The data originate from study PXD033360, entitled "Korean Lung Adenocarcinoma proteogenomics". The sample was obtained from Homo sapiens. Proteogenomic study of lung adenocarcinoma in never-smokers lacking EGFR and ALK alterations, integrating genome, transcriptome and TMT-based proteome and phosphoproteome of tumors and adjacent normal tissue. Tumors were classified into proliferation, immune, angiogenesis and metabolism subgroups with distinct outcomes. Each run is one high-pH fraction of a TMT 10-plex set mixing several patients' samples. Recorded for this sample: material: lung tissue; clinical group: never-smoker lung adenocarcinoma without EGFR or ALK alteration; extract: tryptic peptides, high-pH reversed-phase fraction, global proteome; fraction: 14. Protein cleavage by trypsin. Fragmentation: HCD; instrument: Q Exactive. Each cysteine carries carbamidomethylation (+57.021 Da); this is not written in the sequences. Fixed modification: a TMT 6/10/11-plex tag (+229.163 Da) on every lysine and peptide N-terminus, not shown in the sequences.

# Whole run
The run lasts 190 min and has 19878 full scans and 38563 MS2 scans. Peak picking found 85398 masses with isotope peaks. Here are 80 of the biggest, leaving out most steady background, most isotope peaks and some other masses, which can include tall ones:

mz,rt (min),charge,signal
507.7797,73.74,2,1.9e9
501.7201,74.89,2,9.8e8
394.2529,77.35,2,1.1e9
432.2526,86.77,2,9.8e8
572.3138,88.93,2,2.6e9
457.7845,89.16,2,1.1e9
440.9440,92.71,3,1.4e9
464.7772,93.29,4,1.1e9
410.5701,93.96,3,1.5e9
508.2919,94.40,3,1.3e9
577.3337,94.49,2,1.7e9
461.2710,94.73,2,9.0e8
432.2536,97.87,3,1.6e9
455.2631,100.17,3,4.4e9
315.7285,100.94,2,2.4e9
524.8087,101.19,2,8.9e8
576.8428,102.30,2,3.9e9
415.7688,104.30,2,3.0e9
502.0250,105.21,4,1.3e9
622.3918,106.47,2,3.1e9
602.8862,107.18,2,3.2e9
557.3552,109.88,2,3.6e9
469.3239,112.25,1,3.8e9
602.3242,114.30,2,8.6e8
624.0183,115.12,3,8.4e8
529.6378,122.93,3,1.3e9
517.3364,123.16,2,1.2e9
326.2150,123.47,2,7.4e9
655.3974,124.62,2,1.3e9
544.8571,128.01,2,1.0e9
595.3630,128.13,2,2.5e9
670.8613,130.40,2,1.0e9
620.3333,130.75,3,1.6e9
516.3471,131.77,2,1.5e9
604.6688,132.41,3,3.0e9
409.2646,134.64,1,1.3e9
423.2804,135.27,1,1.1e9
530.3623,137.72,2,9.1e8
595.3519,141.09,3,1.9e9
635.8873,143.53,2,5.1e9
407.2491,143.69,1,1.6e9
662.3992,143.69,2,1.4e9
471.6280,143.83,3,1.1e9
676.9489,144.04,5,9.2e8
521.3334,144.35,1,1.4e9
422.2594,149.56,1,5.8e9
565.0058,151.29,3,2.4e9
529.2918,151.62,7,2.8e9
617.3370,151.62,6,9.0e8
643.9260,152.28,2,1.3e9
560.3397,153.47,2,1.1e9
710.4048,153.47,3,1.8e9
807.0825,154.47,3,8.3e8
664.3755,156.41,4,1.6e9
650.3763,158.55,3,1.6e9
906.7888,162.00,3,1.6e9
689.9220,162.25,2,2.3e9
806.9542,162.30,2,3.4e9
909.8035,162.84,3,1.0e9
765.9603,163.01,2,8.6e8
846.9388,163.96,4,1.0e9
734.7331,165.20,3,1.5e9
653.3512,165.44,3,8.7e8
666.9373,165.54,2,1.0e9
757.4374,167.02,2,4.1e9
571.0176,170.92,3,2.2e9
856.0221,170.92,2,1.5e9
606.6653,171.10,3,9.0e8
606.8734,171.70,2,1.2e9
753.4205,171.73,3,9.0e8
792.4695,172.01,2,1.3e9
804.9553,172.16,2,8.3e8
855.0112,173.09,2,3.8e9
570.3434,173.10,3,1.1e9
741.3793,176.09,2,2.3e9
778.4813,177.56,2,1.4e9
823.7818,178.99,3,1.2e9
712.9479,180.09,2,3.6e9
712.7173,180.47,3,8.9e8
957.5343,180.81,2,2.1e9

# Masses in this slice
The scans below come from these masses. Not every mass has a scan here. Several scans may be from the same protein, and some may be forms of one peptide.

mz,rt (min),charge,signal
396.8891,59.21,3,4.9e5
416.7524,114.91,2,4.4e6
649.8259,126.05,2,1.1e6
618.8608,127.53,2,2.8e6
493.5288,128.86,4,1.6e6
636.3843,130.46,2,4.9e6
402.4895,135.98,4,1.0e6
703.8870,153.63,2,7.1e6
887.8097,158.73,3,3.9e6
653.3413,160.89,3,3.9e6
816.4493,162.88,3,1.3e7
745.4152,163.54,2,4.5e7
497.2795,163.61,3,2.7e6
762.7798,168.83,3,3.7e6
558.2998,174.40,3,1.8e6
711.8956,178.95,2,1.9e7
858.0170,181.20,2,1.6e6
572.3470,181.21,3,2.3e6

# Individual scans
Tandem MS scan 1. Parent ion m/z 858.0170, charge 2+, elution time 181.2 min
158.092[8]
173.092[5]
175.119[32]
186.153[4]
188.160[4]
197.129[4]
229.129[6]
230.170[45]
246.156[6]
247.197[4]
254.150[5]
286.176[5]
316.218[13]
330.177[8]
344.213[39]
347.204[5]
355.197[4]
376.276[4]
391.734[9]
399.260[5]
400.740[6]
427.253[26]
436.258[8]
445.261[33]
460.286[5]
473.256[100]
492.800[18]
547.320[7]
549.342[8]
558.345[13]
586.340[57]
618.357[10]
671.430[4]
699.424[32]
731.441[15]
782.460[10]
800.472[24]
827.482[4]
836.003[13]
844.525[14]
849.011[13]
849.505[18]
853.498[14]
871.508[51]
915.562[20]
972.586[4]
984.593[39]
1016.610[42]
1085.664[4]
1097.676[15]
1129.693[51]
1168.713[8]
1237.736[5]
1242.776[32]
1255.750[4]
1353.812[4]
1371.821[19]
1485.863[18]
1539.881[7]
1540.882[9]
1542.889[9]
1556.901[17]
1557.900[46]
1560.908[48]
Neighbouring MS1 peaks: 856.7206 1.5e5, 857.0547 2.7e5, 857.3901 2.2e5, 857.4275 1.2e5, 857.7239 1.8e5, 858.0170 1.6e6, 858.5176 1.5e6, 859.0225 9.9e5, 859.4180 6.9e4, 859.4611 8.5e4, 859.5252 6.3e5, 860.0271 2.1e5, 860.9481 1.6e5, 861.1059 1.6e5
Peptide matches:
* NEILTAILASLTAR (confidence 99%)
Assignments: 158.092 is y1-17, 173.092 is int. TA, 175.119 is y1, 229.129 is y2-17, 230.170 is whole tag, 246.156 is y2, 286.176 is int. LTA, 316.218 is a1, 330.177 is y3-17, 344.213 is b1, 347.204 is y3, 399.260 is int. ILTA, 445.261 is a2, 460.286 is y4, 473.256 is b2, 547.320 is y5, 558.345 is a3, 586.340 is b3, 618.357 is y6, 671.430 is a4, 699.424 is b4, 731.441 is y7, 782.460 is b5-18, 800.472 is b5, 844.525 is y8, 849.011 is p-18^2, 849.505 is p-17^2, 853.498 is b6-18, 871.508 is b6, 915.562 is y9, 984.593 is b7, 1016.610 is y10, 1097.676 is b8, 1129.693 is y11, 1168.713 is b9, 1237.736 is b10-18, 1242.776 is y12, 1255.750 is b10, 1353.812 is y13-18, 1371.821 is y13

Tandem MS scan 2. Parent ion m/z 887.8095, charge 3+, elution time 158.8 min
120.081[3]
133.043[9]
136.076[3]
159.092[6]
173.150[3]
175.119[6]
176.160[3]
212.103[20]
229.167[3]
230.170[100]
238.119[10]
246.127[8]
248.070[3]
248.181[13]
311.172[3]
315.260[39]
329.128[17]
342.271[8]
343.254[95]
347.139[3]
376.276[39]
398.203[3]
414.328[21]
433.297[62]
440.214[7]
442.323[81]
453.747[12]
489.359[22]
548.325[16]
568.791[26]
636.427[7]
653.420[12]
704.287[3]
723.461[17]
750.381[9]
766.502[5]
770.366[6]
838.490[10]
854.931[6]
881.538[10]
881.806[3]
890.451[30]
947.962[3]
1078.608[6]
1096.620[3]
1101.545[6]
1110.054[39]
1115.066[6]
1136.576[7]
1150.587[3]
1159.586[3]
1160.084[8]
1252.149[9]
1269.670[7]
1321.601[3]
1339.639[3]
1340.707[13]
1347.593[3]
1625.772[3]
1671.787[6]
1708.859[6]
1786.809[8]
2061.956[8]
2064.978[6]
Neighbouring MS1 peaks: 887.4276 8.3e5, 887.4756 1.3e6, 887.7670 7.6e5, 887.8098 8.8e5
Peptide matches:
* IVPNIDAGSIISDTERSDDGK with an M+1 precursor (confidence 99%)
Assignments: 212.103 is int. PN, 230.170 is whole tag, 311.172 is int. VPN, 315.260 is a1, 343.254 is b1, 376.276 is y1, 414.328 is a2, 433.297 is y2, 440.214 is int. PNID, 442.323 is b2, 453.747 is y6^2, 548.325 is y3, 568.791 is y8^2, 653.420 is b4, 750.381 is y5, 766.502 is b5, 854.931 is y14^2, 881.538 is b6, 881.806 is p-17^3, 890.451 is y15^2, 947.962 is y16^2, 1078.608 is b9-18, 1096.620 is b9, 1101.545 is y19-17^2, 1110.054 is y19^2, 1136.576 is y8, 1150.587 is y20-18^2, 1159.586 is y20^2, 1160.084 is y20^2 13C, 1321.601 is y10-17, 1708.859 is y14

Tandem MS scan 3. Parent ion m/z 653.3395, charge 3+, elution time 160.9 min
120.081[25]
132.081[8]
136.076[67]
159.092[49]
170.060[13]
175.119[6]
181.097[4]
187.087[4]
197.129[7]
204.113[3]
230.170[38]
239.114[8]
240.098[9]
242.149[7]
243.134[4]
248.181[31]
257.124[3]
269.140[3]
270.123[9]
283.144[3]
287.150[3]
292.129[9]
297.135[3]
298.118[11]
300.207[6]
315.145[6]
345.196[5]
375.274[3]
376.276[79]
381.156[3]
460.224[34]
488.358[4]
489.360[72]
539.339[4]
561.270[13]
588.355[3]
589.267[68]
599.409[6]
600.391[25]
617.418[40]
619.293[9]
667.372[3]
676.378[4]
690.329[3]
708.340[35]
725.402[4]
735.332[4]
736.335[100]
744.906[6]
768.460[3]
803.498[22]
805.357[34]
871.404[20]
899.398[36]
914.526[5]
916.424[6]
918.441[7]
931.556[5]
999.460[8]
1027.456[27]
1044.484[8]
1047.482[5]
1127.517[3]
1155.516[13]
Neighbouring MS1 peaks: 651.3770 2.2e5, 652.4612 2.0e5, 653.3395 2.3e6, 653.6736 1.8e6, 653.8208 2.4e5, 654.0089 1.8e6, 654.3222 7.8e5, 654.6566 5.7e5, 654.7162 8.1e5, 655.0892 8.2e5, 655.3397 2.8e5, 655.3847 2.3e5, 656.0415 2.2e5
Peptide matches:
* DDEFYQQWQLK (confidence 99%)
Assignments: 120.081 is imm. F, 136.076 is imm. Y, 159.092 is imm. W, 230.170 is whole tag, 242.149 is int. QL, 257.124 is int. QQ, 287.150 is int. QW-28, 292.129 is int. YQ, 315.145 is int. QW, 345.196 is b1, 376.276 is y1, 460.224 is b2, 489.360 is y2, 561.270 is a3, 589.267 is b3, 599.409 is y3-18, 600.391 is y3-17, 617.418 is y3, 708.340 is a4, 736.335 is b4, 803.498 is y4, 871.404 is a5, 899.398 is b5, 914.526 is y5-17, 931.556 is y5, 999.460 is a6, 1027.456 is b6, 1127.517 is a7, 1155.516 is b7

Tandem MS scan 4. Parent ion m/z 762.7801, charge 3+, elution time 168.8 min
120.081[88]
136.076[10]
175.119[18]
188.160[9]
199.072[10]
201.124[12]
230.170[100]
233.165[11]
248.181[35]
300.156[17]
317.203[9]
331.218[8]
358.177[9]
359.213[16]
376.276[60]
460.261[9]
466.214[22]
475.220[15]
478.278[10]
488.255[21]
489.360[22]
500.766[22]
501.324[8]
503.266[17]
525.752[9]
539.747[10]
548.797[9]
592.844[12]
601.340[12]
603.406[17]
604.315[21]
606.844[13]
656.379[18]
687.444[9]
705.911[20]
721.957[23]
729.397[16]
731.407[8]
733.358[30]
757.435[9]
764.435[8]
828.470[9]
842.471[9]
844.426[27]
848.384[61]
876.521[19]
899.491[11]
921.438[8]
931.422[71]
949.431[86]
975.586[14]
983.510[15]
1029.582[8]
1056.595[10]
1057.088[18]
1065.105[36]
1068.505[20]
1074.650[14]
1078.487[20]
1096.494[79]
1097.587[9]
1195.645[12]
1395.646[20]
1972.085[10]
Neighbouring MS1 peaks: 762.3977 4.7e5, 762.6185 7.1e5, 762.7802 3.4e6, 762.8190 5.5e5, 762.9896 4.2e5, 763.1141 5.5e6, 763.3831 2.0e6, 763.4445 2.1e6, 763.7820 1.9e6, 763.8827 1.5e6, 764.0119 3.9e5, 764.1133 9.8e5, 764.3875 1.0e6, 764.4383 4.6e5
Peptide matches:
* EELQDRLVVVLCNLK (confidence 99%)
Assignments: 230.170 is whole tag, 331.218 is a1, 359.213 is b1, 376.276 is y1, 460.261 is a2, 488.255 is b2, 489.360 is y2, 500.766 is b6^2, 548.797 is b7-17^2, 601.340 is b3, 603.406 is y3, 606.844 is b8^2, 656.379 is b9^2, 705.911 is b10^2, 721.957 is y10^2, 729.397 is b4, 842.471 is b12^2, 844.426 is b5, 876.521 is y5, 899.491 is b13^2, 975.586 is y6, 1074.650 is y7, 1195.645 is b8-17

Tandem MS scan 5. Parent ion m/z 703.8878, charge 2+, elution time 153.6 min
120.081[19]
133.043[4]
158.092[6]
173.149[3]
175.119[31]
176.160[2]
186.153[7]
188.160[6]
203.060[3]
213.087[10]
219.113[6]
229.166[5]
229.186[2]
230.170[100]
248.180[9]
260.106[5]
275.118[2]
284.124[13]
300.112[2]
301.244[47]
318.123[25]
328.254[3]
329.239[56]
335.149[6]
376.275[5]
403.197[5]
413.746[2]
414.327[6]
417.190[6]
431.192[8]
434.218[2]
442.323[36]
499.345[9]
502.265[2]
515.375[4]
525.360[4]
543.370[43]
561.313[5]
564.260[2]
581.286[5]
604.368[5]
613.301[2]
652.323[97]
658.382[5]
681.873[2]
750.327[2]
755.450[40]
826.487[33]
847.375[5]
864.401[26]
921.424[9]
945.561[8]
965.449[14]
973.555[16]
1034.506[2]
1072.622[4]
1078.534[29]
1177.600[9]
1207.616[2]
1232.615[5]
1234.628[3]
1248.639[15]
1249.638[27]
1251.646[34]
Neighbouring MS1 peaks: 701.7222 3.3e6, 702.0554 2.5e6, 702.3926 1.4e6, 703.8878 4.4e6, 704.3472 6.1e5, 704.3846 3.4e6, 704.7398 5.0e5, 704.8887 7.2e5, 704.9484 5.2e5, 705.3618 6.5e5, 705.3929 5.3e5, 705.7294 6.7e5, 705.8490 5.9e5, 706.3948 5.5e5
Peptide matches:
* VLTPDAFVCR (confidence 99%)
Assignments: 120.081 is imm. F, 133.043 is imm. C(cam), 158.092 is y1-17, 175.119 is y1, 213.087 is int. PD, 219.113 is int. AF, 230.170 is whole tag, 260.106 is int. VC, 284.124 is int. PDA, 301.244 is a1, 318.123 is y2-17, 329.239 is b1, 335.149 is y2, 414.327 is a2, 417.190 is y3-17, 431.192 is int. PDAF, 434.218 is y3, 442.323 is b2, 515.375 is a3, 525.360 is b3-18, 543.370 is b3, 564.260 is y4-17, 581.286 is y4, 652.323 is y5, 750.327 is y6-17, 755.450 is b5, 826.487 is b6, 847.375 is y7-17, 864.401 is y7, 945.561 is a7, 965.449 is y8, 973.555 is b7, 1072.622 is b8, 1078.534 is y9

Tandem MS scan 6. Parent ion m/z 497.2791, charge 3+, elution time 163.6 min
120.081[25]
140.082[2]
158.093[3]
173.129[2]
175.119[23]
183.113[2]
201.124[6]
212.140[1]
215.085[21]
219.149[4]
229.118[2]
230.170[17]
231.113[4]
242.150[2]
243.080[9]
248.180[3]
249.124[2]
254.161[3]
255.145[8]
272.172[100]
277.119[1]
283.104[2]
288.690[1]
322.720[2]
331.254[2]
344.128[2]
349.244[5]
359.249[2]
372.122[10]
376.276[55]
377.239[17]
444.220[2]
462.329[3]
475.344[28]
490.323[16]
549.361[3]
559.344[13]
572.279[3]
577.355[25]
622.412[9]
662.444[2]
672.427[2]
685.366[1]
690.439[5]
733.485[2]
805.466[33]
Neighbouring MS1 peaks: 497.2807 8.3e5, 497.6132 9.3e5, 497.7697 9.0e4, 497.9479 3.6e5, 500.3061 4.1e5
Peptide matches:
* FLSLDLQGDPR (confidence 99%)
Assignments: 120.081 is imm. F, 158.093 is y1-17, 173.129 is int. LS-28, 175.119 is y1, 183.113 is int. LS-18, 201.124 is int. LS, 229.118 is int. LD, 230.170 is whole tag, 242.150 is int. LQ, 254.161 is y2-18, 255.145 is y2-17, 272.172 is y2, 349.244 is a1, 377.239 is b1, 444.220 is y4, 462.329 is a2, 490.323 is b2, 549.361 is a3, 559.344 is b3-18, 572.279 is y5, 577.355 is b3, 662.444 is a4, 672.427 is b4-18, 685.366 is y6, 690.439 is b4, 805.466 is b5

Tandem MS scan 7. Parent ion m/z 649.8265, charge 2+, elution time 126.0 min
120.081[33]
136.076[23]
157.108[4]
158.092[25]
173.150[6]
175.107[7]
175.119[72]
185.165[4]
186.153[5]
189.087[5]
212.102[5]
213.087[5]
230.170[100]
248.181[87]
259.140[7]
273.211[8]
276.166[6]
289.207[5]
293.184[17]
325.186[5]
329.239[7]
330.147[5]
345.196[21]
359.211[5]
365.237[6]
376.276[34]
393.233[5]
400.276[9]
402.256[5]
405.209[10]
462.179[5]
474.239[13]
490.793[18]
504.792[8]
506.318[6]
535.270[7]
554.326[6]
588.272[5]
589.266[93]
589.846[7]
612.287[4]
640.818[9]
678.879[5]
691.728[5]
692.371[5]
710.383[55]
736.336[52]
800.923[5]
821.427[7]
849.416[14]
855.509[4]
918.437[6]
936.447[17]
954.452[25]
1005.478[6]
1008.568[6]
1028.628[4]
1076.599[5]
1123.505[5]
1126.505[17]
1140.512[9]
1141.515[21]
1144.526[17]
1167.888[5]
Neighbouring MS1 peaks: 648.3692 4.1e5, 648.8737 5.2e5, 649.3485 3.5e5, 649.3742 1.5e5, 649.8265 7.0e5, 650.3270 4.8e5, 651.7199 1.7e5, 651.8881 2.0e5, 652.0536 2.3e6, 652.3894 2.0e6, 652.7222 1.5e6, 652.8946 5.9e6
Peptide matches:
* DEDFLSSTR (confidence 99%)
Assignments: 120.081 is imm. F, 157.108 is y1-18, 158.092 is y1-17, 175.119 is y1, 189.087 is int. ST, 230.170 is whole tag, 259.140 is y2-17, 276.166 is y2, 345.196 is b1, 474.239 is b2, 589.266 is b3, 640.818 is p-18^2, 692.371 is y6-18, 710.383 is y6, 736.336 is b4, 821.427 is a5, 849.416 is b5, 918.437 is b6-18, 936.447 is b6, 954.452 is y8, 1005.478 is b7-18

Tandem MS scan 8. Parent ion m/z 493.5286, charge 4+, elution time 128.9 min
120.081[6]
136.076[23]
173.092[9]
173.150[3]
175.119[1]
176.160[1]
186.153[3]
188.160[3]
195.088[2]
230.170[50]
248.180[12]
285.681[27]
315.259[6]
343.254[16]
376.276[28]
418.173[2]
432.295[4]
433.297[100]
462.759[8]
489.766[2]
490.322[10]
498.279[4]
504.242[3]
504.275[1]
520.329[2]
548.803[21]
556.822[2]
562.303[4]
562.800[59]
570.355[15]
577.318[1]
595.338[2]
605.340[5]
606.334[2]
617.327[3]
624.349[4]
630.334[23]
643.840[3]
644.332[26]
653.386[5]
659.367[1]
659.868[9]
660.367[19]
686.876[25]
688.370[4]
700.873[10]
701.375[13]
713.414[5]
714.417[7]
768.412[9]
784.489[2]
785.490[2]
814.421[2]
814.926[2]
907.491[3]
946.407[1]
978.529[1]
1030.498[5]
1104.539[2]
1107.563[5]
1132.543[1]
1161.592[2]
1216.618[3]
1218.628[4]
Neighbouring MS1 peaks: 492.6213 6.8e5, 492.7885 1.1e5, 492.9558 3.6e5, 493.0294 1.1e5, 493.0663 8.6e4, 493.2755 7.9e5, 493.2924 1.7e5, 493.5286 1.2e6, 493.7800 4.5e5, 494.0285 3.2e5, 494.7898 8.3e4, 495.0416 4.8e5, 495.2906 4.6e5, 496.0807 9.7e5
Peptide matches:
* IFYDRAEYLHGK with an M+1 precursor (confidence 99%)
Assignments: 120.081 is imm. F, 136.076 is imm. Y, 195.088 is int. HG, 230.170 is whole tag, 285.681 is y3^2, 315.259 is a1, 343.254 is b1, 376.276 is y1, 433.297 is y2, 462.759 is b5^2, 489.766 is b6-17^2, 490.322 is b2, 498.279 is b6^2, 562.800 is b7^2, 570.355 is y3, 644.332 is b8^2, 653.386 is b3, 700.873 is b9^2, 701.375 is b9^2 13C, 768.412 is b4, 814.421 is y11^2, 814.926 is y11^2 13C, 907.491 is b5-17, 978.529 is b6-17, 1107.563 is b7-17

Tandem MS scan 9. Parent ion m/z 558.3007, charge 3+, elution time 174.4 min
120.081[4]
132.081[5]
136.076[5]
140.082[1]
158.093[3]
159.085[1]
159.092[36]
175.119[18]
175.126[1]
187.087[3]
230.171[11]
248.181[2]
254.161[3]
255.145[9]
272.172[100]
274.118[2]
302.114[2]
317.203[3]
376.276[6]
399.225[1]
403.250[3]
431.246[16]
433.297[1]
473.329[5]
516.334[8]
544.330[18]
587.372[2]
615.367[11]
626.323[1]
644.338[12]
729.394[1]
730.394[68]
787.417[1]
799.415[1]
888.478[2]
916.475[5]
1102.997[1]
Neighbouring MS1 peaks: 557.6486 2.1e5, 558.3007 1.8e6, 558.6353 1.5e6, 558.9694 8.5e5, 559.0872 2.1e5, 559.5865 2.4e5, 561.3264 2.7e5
Peptide matches:
* SNLADWLGSLDPR (confidence 99%)
Assignments: 158.093 is y1-17, 159.092 is imm. W, 175.119 is y1, 230.171 is whole tag, 254.161 is y2-18, 255.145 is y2-17, 272.172 is y2, 274.118 is int. DW-28, 302.114 is int. DW, 317.203 is b1, 403.250 is a2, 431.246 is b2, 516.334 is a3, 544.330 is b3, 587.372 is a4, 615.367 is b4, 626.323 is y6-18, 644.338 is y6, 730.394 is b5, 888.478 is a6, 916.475 is b6

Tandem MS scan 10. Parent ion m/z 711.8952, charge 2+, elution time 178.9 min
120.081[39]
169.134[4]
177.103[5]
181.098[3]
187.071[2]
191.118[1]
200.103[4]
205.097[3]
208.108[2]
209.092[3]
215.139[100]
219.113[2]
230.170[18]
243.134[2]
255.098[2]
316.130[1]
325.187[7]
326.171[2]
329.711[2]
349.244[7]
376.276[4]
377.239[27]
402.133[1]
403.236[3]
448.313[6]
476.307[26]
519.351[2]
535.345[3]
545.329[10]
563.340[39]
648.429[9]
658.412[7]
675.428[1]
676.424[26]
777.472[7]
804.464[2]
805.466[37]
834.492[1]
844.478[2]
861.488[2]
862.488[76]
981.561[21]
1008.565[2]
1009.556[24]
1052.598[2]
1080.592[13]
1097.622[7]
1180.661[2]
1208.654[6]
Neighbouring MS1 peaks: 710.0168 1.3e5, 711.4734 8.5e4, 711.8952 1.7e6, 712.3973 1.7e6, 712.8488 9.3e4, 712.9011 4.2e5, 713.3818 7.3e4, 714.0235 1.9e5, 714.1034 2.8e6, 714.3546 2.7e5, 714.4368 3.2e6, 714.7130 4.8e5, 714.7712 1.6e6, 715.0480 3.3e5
Peptide matches:
* FVSLEGFAQPV (confidence 99%)
Assignments: 120.081 is imm. F, 177.103 is int. GF-28, 187.071 is int. EG, 191.118 is int. FA-28, 200.103 is int. AQ, 205.097 is int. GF, 215.139 is y2, 219.113 is int. FA, 230.170 is whole tag, 243.134 is int. LE, 325.187 is y3-18, 326.171 is y3-17, 349.244 is a1, 377.239 is b1, 448.313 is a2, 476.307 is b2, 535.345 is a3, 545.329 is b3-18, 563.340 is b3, 648.429 is a4, 658.412 is b4-18, 676.424 is b4, 777.472 is a5, 805.466 is b5, 834.492 is a6, 844.478 is b6-18, 862.488 is b6, 981.561 is a7, 1009.556 is b7, 1052.598 is a8, 1080.592 is b8, 1180.661 is a9, 1208.654 is b9

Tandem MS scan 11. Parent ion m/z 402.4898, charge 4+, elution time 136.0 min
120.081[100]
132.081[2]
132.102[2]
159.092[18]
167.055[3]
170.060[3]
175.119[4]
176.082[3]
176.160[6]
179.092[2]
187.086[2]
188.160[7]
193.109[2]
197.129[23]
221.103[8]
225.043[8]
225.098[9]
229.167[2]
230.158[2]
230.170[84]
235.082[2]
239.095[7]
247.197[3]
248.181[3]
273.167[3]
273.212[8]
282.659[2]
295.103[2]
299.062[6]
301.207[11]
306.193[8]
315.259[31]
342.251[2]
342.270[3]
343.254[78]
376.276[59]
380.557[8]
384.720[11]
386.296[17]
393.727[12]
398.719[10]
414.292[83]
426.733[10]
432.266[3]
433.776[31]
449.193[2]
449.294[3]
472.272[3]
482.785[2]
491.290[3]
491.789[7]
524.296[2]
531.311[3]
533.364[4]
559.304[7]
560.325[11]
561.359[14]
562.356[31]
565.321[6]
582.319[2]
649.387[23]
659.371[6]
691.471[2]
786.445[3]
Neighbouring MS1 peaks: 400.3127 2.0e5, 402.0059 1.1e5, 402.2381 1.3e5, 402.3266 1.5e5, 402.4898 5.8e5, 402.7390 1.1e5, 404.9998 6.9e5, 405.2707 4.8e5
Peptide matches: no peptide assigned

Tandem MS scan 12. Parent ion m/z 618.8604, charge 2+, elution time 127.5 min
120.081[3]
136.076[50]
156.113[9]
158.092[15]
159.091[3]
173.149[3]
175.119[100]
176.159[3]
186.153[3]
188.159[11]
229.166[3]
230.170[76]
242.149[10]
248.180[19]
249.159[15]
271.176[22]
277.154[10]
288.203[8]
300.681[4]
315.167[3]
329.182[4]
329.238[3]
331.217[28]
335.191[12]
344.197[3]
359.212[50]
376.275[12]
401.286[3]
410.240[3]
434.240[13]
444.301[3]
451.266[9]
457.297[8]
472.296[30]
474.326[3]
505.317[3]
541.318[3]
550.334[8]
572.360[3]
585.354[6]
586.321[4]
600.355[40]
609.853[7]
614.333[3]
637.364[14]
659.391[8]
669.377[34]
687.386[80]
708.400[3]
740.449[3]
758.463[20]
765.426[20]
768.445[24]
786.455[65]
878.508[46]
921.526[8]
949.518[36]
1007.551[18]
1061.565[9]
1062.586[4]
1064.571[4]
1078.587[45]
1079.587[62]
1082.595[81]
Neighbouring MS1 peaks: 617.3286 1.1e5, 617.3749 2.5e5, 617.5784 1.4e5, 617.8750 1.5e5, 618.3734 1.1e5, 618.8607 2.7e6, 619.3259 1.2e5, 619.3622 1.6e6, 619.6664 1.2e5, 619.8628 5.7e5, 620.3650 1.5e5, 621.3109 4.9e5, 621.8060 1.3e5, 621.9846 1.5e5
Peptide matches:
* EIQSVYIR (confidence 99%)
Assignments: 136.076 is imm. Y, 158.092 is y1-17, 175.119 is y1, 230.170 is whole tag, 242.149 is int. IQ, 249.159 is int. YI-28, 271.176 is y2-17, 277.154 is int. YI, 288.203 is y2, 315.167 is int. QSV, 329.182 is int. IQS, 331.217 is a1, 359.212 is b1, 434.240 is y3-17, 444.301 is a2, 451.266 is y3, 472.296 is b2, 550.334 is y4, 572.360 is a3, 600.355 is b3, 609.853 is p-18^2, 637.364 is y5, 659.391 is a4, 669.377 is b4-18, 687.386 is b4, 758.463 is a5, 765.426 is y6, 768.445 is b5-18, 786.455 is b5, 878.508 is y7, 921.526 is a6, 949.518 is b6

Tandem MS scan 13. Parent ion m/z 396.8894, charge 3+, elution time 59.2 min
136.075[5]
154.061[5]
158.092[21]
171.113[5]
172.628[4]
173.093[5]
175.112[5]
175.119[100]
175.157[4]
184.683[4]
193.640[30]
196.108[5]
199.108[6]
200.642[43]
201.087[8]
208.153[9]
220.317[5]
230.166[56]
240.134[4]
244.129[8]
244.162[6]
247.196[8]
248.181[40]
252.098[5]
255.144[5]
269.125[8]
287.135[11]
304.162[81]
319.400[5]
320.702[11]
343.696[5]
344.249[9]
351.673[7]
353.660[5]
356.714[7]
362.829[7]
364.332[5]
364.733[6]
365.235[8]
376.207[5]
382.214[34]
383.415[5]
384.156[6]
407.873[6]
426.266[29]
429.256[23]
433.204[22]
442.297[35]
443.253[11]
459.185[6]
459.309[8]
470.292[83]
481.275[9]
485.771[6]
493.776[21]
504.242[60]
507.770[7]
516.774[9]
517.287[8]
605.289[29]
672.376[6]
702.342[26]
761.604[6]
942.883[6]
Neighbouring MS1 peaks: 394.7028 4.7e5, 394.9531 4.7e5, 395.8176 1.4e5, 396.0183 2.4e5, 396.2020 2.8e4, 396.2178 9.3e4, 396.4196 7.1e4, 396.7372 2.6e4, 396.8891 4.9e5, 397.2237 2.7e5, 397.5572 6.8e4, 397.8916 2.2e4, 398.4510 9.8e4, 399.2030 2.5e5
Peptide matches:
* RTPTAEER (confidence 99%)
Assignments: 158.092 is y1-17, 171.113 is int. TP-28, 173.093 is int. TA, 175.119 is y1, 193.640 is b1^2, 199.108 is int. TP, 201.087 is int. AE, 244.162 is b2^2, 287.135 is y2-17, 304.162 is y2, 351.673 is y6^2, 433.204 is y3, 443.253 is b6^2, 470.292 is b2-17, 504.242 is y4, 507.770 is b7^2, 605.289 is y5, 702.342 is y6

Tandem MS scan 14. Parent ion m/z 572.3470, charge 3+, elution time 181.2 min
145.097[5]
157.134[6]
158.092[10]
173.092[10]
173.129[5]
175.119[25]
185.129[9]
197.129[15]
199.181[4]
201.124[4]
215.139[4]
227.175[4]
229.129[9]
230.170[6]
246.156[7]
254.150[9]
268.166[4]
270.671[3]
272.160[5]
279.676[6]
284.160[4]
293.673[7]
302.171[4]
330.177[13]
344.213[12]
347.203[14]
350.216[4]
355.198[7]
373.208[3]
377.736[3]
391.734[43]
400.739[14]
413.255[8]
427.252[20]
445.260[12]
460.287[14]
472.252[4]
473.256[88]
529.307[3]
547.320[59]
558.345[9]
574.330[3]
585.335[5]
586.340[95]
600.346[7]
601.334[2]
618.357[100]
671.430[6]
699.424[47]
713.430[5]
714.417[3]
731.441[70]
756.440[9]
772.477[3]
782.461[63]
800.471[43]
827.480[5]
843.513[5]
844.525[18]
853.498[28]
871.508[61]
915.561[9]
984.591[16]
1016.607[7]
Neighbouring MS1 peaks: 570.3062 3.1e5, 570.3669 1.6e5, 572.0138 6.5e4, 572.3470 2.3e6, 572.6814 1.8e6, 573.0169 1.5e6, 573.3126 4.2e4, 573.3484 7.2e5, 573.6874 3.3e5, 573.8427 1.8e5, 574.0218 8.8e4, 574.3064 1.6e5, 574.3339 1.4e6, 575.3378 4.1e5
The same neutral mass as scan 1, in a different charge state and at about the same time. The peaks in common include that scan's y3, y4, y5, y6, y7, y8, y9 and y10.
Peptide matches:
* NEILTAILASLTAR (confidence 99%)
Assignments: 145.097 is int. TA-28, 157.134 is int. AI-28, 158.092 is y1-17, 173.092 is int. TA, 173.129 is int. SL-28, 175.119 is y1, 185.129 is int. AI, 197.129 is int. LT-18, 199.181 is int. IL-28, 201.124 is int. SL, 215.139 is int. LT, 227.175 is int. IL, 229.129 is y2-17, 230.170 is whole tag, 246.156 is y2, 254.150 is int. LAS-18, 272.160 is int. LAS, 284.160 is int. SLT-18, 302.171 is int. SLT, 330.177 is y3-17, 344.213 is b1, 347.203 is y3, 373.208 is int. ASLT, 445.260 is a2, 460.287 is y4, 473.256 is b2, 529.307 is y5-18, 547.320 is y5, 558.345 is a3, 586.340 is b3, 600.346 is y6-18, 601.334 is y6-17, 618.357 is y6, 671.430 is a4, 699.424 is b4, 713.430 is y7-18, 714.417 is y7-17, 731.441 is y7, 772.477 is a5, 782.461 is b5-18, 800.471 is b5, 843.513 is a6, 844.525 is y8, 853.498 is b6-18, 871.508 is b6, 915.561 is y9, 984.591 is b7, 1016.607 is y10

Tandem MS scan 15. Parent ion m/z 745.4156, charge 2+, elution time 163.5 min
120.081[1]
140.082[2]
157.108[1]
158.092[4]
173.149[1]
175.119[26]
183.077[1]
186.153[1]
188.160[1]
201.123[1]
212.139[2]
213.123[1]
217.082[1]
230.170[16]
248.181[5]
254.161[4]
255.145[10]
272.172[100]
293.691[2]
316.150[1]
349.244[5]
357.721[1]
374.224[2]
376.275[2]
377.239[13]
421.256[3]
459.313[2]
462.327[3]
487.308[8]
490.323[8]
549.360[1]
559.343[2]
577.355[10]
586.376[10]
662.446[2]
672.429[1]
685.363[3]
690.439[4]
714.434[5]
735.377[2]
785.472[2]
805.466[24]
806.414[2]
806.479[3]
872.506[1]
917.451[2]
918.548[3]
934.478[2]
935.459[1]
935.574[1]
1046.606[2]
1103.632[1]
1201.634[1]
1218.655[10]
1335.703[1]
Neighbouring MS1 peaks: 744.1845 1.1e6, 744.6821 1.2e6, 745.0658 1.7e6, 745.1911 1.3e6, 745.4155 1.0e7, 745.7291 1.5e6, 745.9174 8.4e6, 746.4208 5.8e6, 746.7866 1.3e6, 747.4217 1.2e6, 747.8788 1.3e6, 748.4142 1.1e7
The same neutral mass as scan 6, at another charge and at about the same time. The peaks in common include that scan's b1, b2, b3, b4, b5, y1, y2 and y6.
Peptide matches:
* FLSLDLQGDPR (confidence 99%)
Assignments: 120.081 is imm. F, 157.108 is y1-18, 158.092 is y1-17, 175.119 is y1, 201.123 is int. LS, 230.170 is whole tag, 254.161 is y2-18, 255.145 is y2-17, 272.172 is y2, 316.150 is int. SLD, 349.244 is a1, 377.239 is b1, 462.327 is a2, 490.323 is b2, 549.360 is a3, 559.343 is b3-18, 577.355 is b3, 662.446 is a4, 672.429 is b4-18, 685.363 is y6, 690.439 is b4, 805.466 is b5, 918.548 is b6, 1046.606 is b7, 1103.632 is b8, 1201.634 is b9-17, 1218.655 is b9
Probably mixed in: GSLVQASEANLQAAQDFVR, 3+, precursor 745.06. Ions: 374.224 is b2, 421.256 is y3, 487.308 is b3, 586.376 is b4, 714.434 is b5, 735.377 is y6, 785.472 is b6, 806.414 is y7, 872.506 is b7, 934.478 is y8

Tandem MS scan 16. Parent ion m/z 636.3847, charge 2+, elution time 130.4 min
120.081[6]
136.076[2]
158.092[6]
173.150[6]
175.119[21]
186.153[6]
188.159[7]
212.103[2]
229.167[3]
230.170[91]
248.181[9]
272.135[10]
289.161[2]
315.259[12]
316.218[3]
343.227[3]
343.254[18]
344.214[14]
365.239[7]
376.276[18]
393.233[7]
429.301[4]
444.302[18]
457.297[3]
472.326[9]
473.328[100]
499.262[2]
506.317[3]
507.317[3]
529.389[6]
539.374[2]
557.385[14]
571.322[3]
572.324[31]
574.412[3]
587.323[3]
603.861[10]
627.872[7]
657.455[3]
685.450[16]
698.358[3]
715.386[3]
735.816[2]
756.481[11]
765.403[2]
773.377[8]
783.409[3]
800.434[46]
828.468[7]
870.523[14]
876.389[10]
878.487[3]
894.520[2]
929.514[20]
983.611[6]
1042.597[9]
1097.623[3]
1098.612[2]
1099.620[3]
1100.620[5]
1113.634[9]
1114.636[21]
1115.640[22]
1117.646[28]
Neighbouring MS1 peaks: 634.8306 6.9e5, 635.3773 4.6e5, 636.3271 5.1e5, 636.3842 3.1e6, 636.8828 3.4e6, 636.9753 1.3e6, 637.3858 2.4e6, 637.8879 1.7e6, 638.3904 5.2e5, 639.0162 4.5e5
Peptide matches:
* LTIQANLNR (confidence 99%)
Assignments: 158.092 is y1-17, 175.119 is y1, 230.170 is whole tag, 272.135 is y2-17, 289.161 is y2, 315.259 is a1, 343.254 is b1, 444.302 is b2, 499.262 is y4-17, 529.389 is a3, 539.374 is b3-18, 557.385 is b3, 587.323 is y5, 627.872 is p-17^2, 685.450 is b4, 698.358 is y6-17, 715.386 is y6, 756.481 is b5, 828.468 is y7, 870.523 is b6, 929.514 is y8, 983.611 is b7

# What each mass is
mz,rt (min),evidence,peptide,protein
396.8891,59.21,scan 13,RTPTAEER,FTO
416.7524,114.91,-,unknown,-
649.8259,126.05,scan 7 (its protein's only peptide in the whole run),DEDFLSSTR,MPDZ (rests on one peptide)
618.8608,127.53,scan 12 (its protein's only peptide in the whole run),EIQSVYIR,PYGO2 (rests on one peptide)
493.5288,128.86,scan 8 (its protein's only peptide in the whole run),IFYDRAEYLHGK with an M+1 precursor,MOV10 (rests on one peptide)
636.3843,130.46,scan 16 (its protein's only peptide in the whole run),LTIQANLNR,GTF3C4 (rests on one peptide)
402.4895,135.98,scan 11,unknown,-
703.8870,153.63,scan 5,VLTPDAFVCR,KLKB1
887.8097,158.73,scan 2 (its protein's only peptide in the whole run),IVPNIDAGSIISDTERSDDGK with an M+1 precursor,NBEA (rests on one peptide)
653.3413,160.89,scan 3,DDEFYQQWQLK,FTO
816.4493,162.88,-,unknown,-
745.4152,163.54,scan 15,FLSLDLQGDPR,CES1
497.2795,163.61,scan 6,FLSLDLQGDPR,CES1
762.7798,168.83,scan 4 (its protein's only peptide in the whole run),EELQDRLVVVLCNLK,YARS1 (rests on one peptide)
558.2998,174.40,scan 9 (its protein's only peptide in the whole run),SNLADWLGSLDPR,SARM1 (rests on one peptide)
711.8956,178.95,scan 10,FVSLEGFAQPV,CES1 (or a close relative)
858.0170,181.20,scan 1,NEILTAILASLTAR,FTO
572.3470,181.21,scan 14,NEILTAILASLTAR,FTO

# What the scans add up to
- Scans 1, 3, 13 and 14: 3 peptides of Alpha-ketoglutarate-dependent dioxygenase FTO (FTO, Q9C0B1). These scans cover residues 3-10, 35-45 and 432-445 of its 505 residues.
- Scans 6, 10 and 15: 2 peptides of Liver carboxylesterase 1 (CES1, P23141). These scans cover residues 37-47 and 303-313 of its 567 residues. 1 of the peptides could also come from a close relative.